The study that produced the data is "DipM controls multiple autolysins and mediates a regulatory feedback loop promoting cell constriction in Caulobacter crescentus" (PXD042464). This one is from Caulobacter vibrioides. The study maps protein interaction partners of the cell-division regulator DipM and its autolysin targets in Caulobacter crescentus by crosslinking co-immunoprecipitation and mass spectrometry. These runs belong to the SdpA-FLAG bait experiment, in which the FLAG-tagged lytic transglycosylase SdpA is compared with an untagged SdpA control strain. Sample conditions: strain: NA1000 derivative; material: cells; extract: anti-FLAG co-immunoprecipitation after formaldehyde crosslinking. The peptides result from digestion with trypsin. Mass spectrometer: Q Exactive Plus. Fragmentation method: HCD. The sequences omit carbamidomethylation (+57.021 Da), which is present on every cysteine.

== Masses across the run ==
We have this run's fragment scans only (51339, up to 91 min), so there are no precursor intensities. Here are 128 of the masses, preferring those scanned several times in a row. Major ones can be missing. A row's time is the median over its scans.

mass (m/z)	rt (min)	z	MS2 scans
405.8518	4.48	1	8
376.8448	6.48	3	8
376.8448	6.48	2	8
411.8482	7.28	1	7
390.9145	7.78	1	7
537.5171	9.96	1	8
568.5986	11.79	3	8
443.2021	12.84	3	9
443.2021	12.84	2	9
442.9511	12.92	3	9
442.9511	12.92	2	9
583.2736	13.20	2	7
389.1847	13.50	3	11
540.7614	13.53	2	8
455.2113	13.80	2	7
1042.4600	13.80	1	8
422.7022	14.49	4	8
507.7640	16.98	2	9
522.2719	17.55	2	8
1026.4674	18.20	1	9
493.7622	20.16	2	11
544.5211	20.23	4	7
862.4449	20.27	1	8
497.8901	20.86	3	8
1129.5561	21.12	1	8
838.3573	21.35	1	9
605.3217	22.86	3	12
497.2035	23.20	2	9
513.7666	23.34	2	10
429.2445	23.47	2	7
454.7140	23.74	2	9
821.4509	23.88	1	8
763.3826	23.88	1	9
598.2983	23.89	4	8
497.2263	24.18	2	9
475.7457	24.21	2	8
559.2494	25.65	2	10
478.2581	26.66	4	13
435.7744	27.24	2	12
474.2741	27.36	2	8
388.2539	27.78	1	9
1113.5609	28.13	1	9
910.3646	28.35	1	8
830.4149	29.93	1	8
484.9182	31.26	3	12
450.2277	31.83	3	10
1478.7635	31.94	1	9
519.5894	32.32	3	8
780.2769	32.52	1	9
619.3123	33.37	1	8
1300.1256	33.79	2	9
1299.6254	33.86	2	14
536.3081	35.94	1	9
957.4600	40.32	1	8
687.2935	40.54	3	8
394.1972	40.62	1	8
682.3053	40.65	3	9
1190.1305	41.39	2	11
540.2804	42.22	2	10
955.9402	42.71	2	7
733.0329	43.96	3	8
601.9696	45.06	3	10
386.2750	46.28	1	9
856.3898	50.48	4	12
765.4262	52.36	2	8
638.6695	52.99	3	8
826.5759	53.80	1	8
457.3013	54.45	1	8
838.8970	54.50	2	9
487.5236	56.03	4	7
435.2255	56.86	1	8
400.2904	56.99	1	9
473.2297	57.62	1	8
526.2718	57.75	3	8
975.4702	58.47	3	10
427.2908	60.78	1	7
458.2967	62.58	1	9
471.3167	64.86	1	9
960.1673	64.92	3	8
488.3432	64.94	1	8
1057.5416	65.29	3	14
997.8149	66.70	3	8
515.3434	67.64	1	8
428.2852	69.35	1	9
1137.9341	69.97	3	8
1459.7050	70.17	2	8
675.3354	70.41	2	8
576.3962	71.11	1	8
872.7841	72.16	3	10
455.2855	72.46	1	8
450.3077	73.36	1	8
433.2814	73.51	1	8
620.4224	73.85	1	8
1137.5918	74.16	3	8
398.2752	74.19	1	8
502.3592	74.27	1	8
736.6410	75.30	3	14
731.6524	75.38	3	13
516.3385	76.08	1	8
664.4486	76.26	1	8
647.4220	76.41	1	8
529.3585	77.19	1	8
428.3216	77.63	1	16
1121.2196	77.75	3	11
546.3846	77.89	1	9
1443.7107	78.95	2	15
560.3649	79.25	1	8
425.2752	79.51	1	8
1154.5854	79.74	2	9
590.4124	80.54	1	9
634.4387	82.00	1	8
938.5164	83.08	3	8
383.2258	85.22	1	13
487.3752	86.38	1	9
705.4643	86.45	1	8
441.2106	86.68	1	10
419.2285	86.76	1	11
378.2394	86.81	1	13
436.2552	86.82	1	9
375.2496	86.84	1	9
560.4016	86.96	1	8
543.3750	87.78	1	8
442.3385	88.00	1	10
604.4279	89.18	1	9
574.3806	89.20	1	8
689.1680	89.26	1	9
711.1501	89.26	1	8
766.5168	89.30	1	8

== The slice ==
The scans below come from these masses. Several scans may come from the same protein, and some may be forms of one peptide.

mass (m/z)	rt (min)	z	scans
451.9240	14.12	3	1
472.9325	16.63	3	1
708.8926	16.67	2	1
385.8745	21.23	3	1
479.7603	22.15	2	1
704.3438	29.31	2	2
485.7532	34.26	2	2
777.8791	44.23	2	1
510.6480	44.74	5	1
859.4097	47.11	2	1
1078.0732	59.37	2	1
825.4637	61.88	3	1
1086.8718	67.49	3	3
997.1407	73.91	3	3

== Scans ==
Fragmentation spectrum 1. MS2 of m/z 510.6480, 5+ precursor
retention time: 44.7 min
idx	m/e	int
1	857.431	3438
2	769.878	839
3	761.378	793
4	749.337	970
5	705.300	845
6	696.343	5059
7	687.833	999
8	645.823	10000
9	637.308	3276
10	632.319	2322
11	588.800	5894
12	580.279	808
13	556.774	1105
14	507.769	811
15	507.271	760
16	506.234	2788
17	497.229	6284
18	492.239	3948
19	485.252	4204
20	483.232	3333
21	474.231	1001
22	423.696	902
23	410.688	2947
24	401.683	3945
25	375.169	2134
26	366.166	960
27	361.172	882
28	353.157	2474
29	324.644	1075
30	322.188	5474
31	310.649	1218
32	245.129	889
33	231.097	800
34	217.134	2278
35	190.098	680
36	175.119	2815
Fragment assignments:
175.12: y1 +R
322.19: y2 +F
485.25: y3 +Y
632.32: y4 +F
857.43: y6 +PQ
507.27: y7^2+ +R
588.80: y8^2+ +Y
645.82: y9^2+ +N
696.34: y10^2+ +T
769.88: y11^2+ +F
506.23: b9^2+
580.28: y8-17^2+
637.31: y9-17^2+
687.83: y10-17^2+
761.38: y11-17^2+
324.64: b6-18^2+
749.34: b7-18
375.17: b7-18^2+
423.70: b8-18^2+
497.23: b9-18^2+
231.10: a2
217.13: PF-28 internal
245.13: PF internal
483.23: HTPF internal
507.77: y7^2+ 13C
Peptide candidates:
#1 EEGGRHTPFFTNYRPQFYFR	near certain
Protein: Elongation factor Tu (tufA, Q99QM0)

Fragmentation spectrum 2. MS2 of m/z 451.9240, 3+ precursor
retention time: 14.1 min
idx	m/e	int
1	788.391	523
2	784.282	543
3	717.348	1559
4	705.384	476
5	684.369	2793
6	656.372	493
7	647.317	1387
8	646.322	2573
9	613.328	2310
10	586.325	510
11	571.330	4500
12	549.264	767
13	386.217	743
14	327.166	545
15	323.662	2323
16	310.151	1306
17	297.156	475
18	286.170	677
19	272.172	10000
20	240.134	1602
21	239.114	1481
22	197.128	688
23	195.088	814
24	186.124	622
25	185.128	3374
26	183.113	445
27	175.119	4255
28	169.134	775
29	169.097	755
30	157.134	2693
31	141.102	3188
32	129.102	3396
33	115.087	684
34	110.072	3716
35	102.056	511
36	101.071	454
Fragment assignments:
175.12: y1 +R
272.17: y2 +P
386.22: y3 +N
571.33: y5 +GK
286.17: y5^2+
613.33: b5
684.37: b6 +A
656.37: a6
102.06: imm E
Peptide candidates:
#1 DRLVEAVGKNPR	near certain
Protein: Poly(A) polymerase/tRNA-nucleotidyltransferase (CCNA_00413, A0A0H3C6S6)

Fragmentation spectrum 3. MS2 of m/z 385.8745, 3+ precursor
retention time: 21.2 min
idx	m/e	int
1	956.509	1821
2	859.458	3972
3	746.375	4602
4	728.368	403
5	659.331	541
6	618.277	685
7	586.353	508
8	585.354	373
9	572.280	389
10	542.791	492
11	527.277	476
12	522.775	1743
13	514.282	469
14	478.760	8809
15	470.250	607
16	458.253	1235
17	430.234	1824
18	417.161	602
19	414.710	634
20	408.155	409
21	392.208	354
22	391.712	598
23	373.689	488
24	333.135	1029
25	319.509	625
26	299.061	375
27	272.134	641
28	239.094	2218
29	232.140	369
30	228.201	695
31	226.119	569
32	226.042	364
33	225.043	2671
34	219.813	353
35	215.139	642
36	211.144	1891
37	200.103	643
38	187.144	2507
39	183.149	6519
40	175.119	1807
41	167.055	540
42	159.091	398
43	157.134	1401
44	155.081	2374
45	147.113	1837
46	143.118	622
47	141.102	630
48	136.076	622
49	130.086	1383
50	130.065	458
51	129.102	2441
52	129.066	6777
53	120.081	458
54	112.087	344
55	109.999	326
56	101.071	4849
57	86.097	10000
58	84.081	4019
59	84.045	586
Fragment assignments:
147.11: y1 +K
746.38: y5
373.69: y5^2+
859.46: y6 +L
430.23: y6^2+
956.51: y7 +P
478.76: y7^2+
319.51: y7^3+
514.28: y8^2+ +A
542.79: y9^2+ +G
129.07: b2 +AG
200.10: b3 +A
129.10: y1-18
130.09: y1-17
470.25: y7-17^2+
101.07: a2
183.15: PL-28 internal
211.14: PL internal
226.12: GAP internal
527.28: PLCR internal
84.08: imm K-17
86.10: imm L/I
112.09: imm R-17
159.09: imm W
Peptide candidates:
#1 AGAPLCRPWK	near certain
Protein: Glutathione hydrolase proenzyme (CCNA_00565, A0A0H3C5S0)

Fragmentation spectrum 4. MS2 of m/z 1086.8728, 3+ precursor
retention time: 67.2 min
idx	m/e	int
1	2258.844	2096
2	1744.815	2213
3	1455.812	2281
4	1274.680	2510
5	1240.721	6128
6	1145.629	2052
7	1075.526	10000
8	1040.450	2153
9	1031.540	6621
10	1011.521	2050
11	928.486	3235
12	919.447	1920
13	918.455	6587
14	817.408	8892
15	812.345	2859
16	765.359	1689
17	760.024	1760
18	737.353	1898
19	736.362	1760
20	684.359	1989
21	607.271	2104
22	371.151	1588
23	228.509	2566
Fragment assignments:
607.27: y5
817.41: y7 +PI
918.46: y8 +T
1031.54: y9 +I
684.36: b6
928.49: b8 +MI
1075.53: b9 +M(+15.99)
765.36: b14^2+
1011.52: b9-64
Peptide candidates:
#1 LREGVEMIM(+15.99)PGDNAELDVELITPIAMEEK	very likely
Protein: Elongation factor Tu (tufA, Q99QM0)

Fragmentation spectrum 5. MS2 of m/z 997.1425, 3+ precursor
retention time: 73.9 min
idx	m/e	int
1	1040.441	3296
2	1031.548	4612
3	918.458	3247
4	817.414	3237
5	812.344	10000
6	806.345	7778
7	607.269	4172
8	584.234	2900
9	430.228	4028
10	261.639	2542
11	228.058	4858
Fragment assignments:
607.27: y5
817.41: y7 +PI
918.46: y8 +T
1031.55: y9 +I
806.35: b7
584.23: PGDNAE internal
Peptide candidates:
#1 EGVEMIM(+15.99)PGDNAELDVELITPIAMEEK	long shot
#2 EGVEM(+15.99)IMPGDNAELDVELITPIAMEEK	long shot
Protein: Elongation factor Tu (tufA, Q99QM0), if the peptide is right

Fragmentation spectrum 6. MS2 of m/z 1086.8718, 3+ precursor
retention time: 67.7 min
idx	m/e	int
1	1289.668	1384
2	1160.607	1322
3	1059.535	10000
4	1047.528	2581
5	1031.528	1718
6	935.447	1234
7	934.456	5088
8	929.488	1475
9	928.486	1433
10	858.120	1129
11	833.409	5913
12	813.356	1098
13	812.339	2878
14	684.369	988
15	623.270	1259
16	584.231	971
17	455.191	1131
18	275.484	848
Fragment assignments:
623.27: y5
833.41: y7 +PI
934.46: y8 +T
1289.67: y11 +ELI
684.37: b6
928.49: b8 +MI
1059.54: b9 +M
455.19: PGDNA internal
584.23: PGDNAE internal
929.49: b8 13C
Peptide candidates:
#1 LREGVEMIMPGDNAELDVELITPIAM(+15.99)EEK	very likely
Protein: Elongation factor Tu (tufA, Q99QM0)

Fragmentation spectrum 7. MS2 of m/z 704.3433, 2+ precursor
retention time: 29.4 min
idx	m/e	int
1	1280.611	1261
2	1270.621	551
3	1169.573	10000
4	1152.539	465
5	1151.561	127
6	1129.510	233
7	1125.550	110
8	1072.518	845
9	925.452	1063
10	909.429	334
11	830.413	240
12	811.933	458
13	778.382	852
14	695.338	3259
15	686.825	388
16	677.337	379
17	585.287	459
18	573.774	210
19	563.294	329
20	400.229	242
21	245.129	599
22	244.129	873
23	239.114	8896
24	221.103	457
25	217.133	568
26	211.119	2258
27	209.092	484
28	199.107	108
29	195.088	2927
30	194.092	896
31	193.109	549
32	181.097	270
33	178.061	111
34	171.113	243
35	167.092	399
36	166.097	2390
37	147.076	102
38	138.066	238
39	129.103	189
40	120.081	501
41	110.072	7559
Fragment assignments:
147.08: y1 +Q
244.13: y2 +P
400.23: y3 +R
563.29: y4 +Y
677.34: y5 +N
778.38: y6 +T
925.45: y7 +F
1072.52: y8 +F
1169.57: y9 +P
585.29: y9^2+
1270.62: y10 +T
239.11: b2 +HT
1151.56: y9-18
1152.54: y9-17
221.10: b2-18
573.77: b9-18^2+
211.12: a2
695.34: precursor-18^2+
171.11: TP-28 internal
181.10: TP-18 internal
199.11: TP internal
217.13: PF-28 internal
245.13: PF internal
110.07: imm H
120.08: imm F
Peptide candidates:
#1 HTPFFTNYRPQ	near certain
Protein: Elongation factor Tu (tufA, Q99QM0)

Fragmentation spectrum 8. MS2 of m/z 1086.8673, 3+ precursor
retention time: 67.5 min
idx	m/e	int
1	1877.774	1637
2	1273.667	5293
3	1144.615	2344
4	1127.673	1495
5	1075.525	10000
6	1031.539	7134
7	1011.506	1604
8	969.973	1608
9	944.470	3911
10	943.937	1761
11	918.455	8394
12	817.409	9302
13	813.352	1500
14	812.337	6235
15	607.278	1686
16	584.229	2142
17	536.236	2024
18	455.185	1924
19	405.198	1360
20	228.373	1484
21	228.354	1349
Same precursor as scan 4 and at about the same time. A modification may sit on another residue here, which would move the fragments between the two sites. Recurring here: scan 4's b9, y5, y7, y8 and y9.
Fragment assignments:
405.20: y3 +EEK
536.24: y4 +M
607.28: y5 +A
817.41: y7 +PI
918.46: y8 +T
1031.54: y9 +I
1144.62: y10 +L
1273.67: y11 +E
944.47: b8
1075.53: b9 +M
943.94: b17^2+
455.19: PGDNA internal
584.23: PGDNAE internal
Peptide candidates:
#1 LREGVEM(+15.99)IMPGDNAELDVELITPIAMEEK	very likely
Protein: Elongation factor Tu (tufA, Q99QM0)

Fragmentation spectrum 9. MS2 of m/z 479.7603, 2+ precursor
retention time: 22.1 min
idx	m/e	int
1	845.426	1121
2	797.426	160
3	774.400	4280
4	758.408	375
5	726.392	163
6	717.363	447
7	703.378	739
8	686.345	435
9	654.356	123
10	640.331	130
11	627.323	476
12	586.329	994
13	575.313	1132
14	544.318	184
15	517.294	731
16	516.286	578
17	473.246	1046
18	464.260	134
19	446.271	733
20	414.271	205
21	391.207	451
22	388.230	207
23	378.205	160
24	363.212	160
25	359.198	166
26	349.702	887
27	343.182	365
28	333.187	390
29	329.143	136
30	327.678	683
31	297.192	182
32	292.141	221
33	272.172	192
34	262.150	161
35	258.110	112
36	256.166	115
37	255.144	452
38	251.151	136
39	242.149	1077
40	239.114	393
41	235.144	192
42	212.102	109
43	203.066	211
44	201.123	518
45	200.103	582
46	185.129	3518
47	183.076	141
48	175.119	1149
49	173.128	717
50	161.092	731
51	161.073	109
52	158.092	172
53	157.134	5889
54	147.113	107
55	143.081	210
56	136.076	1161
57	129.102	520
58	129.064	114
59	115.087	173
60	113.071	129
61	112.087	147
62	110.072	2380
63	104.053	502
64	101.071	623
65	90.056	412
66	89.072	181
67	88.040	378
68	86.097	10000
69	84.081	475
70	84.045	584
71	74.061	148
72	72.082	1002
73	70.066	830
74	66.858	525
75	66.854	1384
Fragment assignments:
175.12: y1 +R
272.17: y2 +P
359.20: y3 +S
473.25: y4 +N
586.33: y5 +I
717.36: y6 +M
774.40: y7 +G
845.43: y8 +A
185.13: b2 +LA
242.15: b3 +G
158.09: y1-17
255.14: y2-17
157.13: a2
101.07: AG-28 internal
129.06: AG internal
70.07: imm P
86.10: imm L/I
104.05: imm M
112.09: imm R-17
Peptide candidates:
#1 LAGMINSPR	near certain
Protein: Glutathione hydrolase proenzyme (CCNA_00565, A0A0H3C5S0)
Probable co-eluting peptide: ALAQELASR [z=2] - b3 256.17, y2 262.15, y3 333.19, y4 446.27, y5 575.31

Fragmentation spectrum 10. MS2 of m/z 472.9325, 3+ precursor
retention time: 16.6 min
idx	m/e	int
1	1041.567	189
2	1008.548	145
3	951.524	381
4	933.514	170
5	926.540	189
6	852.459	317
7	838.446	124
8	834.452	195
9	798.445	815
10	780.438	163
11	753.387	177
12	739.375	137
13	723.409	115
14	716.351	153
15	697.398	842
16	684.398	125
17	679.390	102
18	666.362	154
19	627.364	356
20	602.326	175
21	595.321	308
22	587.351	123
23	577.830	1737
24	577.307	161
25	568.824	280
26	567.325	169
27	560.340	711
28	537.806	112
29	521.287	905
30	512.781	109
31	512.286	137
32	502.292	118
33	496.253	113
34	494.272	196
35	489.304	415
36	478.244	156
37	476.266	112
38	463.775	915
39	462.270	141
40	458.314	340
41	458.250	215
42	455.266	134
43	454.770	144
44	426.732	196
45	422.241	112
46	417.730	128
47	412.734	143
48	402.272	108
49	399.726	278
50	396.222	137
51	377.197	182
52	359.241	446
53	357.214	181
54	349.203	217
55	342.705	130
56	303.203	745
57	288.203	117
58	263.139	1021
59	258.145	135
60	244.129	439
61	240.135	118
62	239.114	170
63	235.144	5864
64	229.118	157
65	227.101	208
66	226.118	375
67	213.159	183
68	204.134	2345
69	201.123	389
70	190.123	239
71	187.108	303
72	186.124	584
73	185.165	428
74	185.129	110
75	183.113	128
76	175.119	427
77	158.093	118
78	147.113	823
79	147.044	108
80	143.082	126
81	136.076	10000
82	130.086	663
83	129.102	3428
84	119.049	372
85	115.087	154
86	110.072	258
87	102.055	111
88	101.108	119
Fragment assignments:
147.11: y1 +K
204.13: y2 +G
303.20: y3 +V
402.27: y4 +V
489.30: y5 +S
560.34: y6 +A
697.40: y7 +H
349.20: y7^2+
798.45: y8 +T
399.73: y8^2+
926.54: y9 +K
463.78: y9^2+
1041.57: y10 +D
521.29: y10^2+
577.83: y11^2+ +L
627.36: y12^2+ +V
263.14: b2 +YV
129.10: y1-18
130.09: y1-17
186.12: y2-18
187.11: y2-17
679.39: y7-18
780.44: y8-18
454.77: y9-18^2+
455.27: y9-17^2+
512.29: y10-18^2+
568.82: y11-18^2+
235.14: a2
185.17: VL-28 internal
201.12: LD-28 internal
213.16: VL internal
229.12: LD internal
239.11: TH internal
240.14: ASV-18 internal
244.13: DK internal
258.15: ASV internal
357.21: LDK internal
101.11: imm K
110.07: imm H
136.08: imm Y
Peptide candidates:
#1 YVLDKTHASVVGK	near certain
Protein: YceI-family periplasmic protein (CCNA_03503, A0A0H3CBR8)

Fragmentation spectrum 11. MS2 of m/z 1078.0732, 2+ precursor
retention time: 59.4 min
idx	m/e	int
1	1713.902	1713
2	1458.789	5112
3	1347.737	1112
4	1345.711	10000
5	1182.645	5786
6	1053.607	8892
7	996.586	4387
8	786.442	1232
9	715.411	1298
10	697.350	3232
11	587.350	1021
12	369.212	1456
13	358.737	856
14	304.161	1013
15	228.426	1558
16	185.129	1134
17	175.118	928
Fragment assignments:
175.12: y1 +R
304.16: y2 +E
587.35: y5 +AIV
715.41: y6 +Q
786.44: y7 +A
996.59: y9 +PI
1053.61: y10 +G
1182.65: y11 +E
1345.71: y12 +Y
1458.79: y13 +L
1713.90: y16 +PSA
185.13: b2 +IA
697.35: b8
369.21: PSAL internal
Peptide candidates:
#1 IAAEGPSALYEGPIAQAIVER	near certain
Protein: Glutathione hydrolase proenzyme (CCNA_00565, A0A0H3C5S0)

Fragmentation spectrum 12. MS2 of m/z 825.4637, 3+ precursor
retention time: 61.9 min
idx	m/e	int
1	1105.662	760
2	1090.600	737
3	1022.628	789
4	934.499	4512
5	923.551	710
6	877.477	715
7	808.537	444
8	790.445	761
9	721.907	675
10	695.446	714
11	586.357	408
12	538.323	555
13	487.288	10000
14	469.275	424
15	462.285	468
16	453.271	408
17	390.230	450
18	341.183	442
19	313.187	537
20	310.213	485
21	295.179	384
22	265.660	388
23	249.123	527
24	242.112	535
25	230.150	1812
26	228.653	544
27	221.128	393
Fragment assignments:
390.23: y4
487.29: y5 +P
586.36: y6 +V
790.45: y8 +GF
877.48: y9 +S
934.50: y10 +G
1090.60: y12 +GV
695.45: b7
808.54: b8 +L
923.55: b9 +D
462.29: b9^2+
1022.63: b10 +V
469.28: y5-18
453.27: b9-18^2+
1105.66: b11-18
230.15: a3
221.13: TF-28 internal
242.11: PGS internal
249.12: TF internal
310.21: PIV internal
341.18: VPGS internal
538.32: PIVLD internal
Peptide candidates:
#1 GVTKPIVLDVTFNGVGSGFVPGSVK	very likely
Protein: YceI-family periplasmic protein (CCNA_03503, A0A0H3CBR8)

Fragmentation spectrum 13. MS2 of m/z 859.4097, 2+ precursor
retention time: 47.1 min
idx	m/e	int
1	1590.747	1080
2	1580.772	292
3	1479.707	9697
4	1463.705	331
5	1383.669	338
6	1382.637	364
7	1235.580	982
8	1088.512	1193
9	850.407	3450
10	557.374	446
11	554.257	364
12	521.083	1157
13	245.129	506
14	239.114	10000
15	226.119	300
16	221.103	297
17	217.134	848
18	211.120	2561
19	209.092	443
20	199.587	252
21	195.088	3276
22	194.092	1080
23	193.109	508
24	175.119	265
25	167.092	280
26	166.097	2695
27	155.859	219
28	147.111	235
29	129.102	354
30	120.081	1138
Relative to scan 7, this peptide measures about 310.13 Da heavier. Shared peaks include scan 7's b2. Shifted by that mass: scan 7's y2 to 554.26 (y4 here), y6 to 1088.51 (y8 here), y7 to 1235.58 (y9 here), y8 to 1382.64 (y10 here), y9 to 1479.71 (y11 here).
Fragment assignments:
554.26: y4
1088.51: y8
1235.58: y9 +F
1382.64: y10 +F
1479.71: y11 +P
1580.77: y12 +T
239.11: b2 +HT
221.10: b2-18
211.12: a2
850.41: precursor-18^2+
217.13: PF-28 internal
226.12: PQ internal
245.13: PF internal
120.08: imm F
Peptide candidates:
#1 HTPFFTNYRPQFY	near certain
Protein: Elongation factor Tu (tufA, Q99QM0)

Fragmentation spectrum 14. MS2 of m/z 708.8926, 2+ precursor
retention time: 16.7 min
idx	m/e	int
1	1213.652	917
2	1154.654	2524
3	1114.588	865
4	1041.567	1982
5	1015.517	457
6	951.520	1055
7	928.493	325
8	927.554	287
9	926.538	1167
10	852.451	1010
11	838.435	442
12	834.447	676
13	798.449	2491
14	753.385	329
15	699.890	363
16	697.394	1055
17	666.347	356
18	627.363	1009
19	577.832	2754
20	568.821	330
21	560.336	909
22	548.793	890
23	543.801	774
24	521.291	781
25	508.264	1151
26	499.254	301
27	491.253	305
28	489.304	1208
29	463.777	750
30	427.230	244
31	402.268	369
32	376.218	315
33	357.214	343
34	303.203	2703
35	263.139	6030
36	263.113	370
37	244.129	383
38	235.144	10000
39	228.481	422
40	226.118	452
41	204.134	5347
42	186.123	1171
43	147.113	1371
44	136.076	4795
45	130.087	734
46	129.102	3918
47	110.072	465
The same neutral mass as scan 10, at another charge and at about the same time. The peaks in common include that scan's y7, y8, y9, y9^2+, y10, y10^2+, y11^2+ and y12^2+.
Fragment assignments:
147.11: y1 +K
204.13: y2 +G
303.20: y3 +V
402.27: y4 +V
489.30: y5 +S
560.34: y6 +A
697.39: y7 +H
798.45: y8 +T
926.54: y9 +K
463.78: y9^2+
1041.57: y10 +D
521.29: y10^2+
1154.65: y11 +L
577.83: y11^2+
627.36: y12^2+ +V
263.14: b2 +YV
376.22: b3 +L
491.25: b4 +D
928.49: b8
1015.52: b9 +S
508.26: b9^2+
1114.59: b10 +V
1213.65: b11 +V
129.10: y1-18
130.09: y1-17
186.12: y2-18
568.82: y11-18^2+
499.25: b9-18^2+
548.79: b10-18^2+
235.14: a2
699.89: precursor-18^2+
244.13: DK internal
357.21: LDK internal
110.07: imm H
136.08: imm Y
Peptide candidates:
#1 YVLDKTHASVVGK	very likely
Protein: YceI-family periplasmic protein (CCNA_03503, A0A0H3CBR8)

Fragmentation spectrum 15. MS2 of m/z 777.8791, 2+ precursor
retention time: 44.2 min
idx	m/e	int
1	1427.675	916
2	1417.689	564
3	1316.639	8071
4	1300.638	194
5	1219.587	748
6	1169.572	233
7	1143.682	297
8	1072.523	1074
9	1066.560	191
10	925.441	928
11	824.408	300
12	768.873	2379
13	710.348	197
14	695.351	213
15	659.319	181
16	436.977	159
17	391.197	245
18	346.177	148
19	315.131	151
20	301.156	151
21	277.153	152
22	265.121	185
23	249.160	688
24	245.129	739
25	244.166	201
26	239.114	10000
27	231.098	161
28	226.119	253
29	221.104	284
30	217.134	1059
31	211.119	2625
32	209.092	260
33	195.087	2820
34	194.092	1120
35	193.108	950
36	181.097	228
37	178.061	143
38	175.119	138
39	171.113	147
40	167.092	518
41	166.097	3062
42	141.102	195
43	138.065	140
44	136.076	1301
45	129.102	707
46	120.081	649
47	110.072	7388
Compared with scan 7, the neutral mass is about 147.07 Da heavier. The peaks in common include scan 7's b2. Shifted by that mass: that scan's y2 to 391.20 (y3 here), y5 to 824.41 (y6 here), y7 to 1072.52 (y8 here), y8 to 1219.59 (y9 here), y9 to 1316.64 (y10 here).
Fragment assignments:
391.20: y3 +PQF
824.41: y6 +NYR
1072.52: y8 +FT
1219.59: y9 +F
1316.64: y10 +P
1417.69: y11 +T
239.11: b2 +HT
221.10: b2-18
211.12: a2
768.87: precursor-18^2+
217.13: PF-28 internal
226.12: PQ internal
245.13: PF internal
346.18: TPF internal
110.07: imm H
120.08: imm F
136.08: imm Y
Peptide candidates:
#1 HTPFFTNYRPQF	near certain
Protein: Elongation factor Tu (tufA, Q99QM0)

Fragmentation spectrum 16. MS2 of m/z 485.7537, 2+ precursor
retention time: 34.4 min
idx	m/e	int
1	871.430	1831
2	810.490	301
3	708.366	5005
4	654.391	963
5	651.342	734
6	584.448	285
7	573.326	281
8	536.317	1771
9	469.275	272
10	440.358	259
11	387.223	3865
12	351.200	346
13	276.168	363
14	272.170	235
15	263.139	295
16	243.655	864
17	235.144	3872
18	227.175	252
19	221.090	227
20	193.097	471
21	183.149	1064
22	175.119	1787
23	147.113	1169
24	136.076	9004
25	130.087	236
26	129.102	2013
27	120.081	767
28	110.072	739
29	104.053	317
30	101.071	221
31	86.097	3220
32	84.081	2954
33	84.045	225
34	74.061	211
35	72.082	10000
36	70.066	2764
Fragment assignments:
175.12: y1 +R
536.32: y4 +FTL
651.34: y5 +D
708.37: y6 +G
871.43: y7 +Y
263.14: b2 +VY
235.14: a2
193.10: YG-28 internal
221.09: YG internal
72.08: imm V
74.06: imm T
86.10: imm L/I
120.08: imm F
136.08: imm Y
Peptide candidates:
#1 VYGDFTLR	near certain
Protein: YceI-family periplasmic protein (CCNA_03503, A0A0H3CBR8)

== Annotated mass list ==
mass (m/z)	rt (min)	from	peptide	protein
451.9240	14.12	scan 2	DRLVEAVGKNPR	Poly(A) polymerase/tRNA-nucleotidyltransferase (A0A0H3C6S6)
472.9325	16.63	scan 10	YVLDKTHASVVGK	YceI-family periplasmic protein (A0A0H3CBR8)
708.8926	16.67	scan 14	YVLDKTHASVVGK	YceI-family periplasmic protein (A0A0H3CBR8)
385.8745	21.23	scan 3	AGAPLCRPWK	Glutathione hydrolase proenzyme (A0A0H3C5S0)
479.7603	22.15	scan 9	LAGMINSPR	Glutathione hydrolase proenzyme (A0A0H3C5S0)
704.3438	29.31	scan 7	HTPFFTNYRPQ	tufA
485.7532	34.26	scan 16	VYGDFTLR	YceI-family periplasmic protein (A0A0H3CBR8)
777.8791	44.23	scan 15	HTPFFTNYRPQF	tufA
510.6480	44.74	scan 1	EEGGRHTPFFTNYRPQFYFR	tufA
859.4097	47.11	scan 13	HTPFFTNYRPQFY	tufA
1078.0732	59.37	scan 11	IAAEGPSALYEGPIAQAIVER	Glutathione hydrolase proenzyme (A0A0H3C5S0)
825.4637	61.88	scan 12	GVTKPIVLDVTFNGVGSGFVPGSVK	YceI-family periplasmic protein (A0A0H3CBR8)
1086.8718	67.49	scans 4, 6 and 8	LREGVEMIMPGDNAELDVELITPIAM(+15.99)EEK	tufA
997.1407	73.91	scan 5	EGVEMIM(+15.99)PGDNAELDVELITPIAMEEK (only a guess)	tufA, if the peptide is right

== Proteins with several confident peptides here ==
- Scans 1, 4, 6, 7, 8, 13 and 15: 5 peptides of Elongation factor Tu (tufA, Q99QM0). These scans cover residues 317-336 and 346-374 of its 396 residues. Scan 5 may belong here too.
- Scans 3, 9 and 11: 3 peptides of Glutathione hydrolase proenzyme (CCNA_00565, A0A0H3C5S0). These scans cover residues 186-194, 233-253 and 275-284 of its 580 residues.
- Scans 10, 12, 14 and 16: 3 peptides of YceI-family periplasmic protein (CCNA_03503, A0A0H3CBR8). These scans cover residues 44-56 and 143-175 of its 213 residues.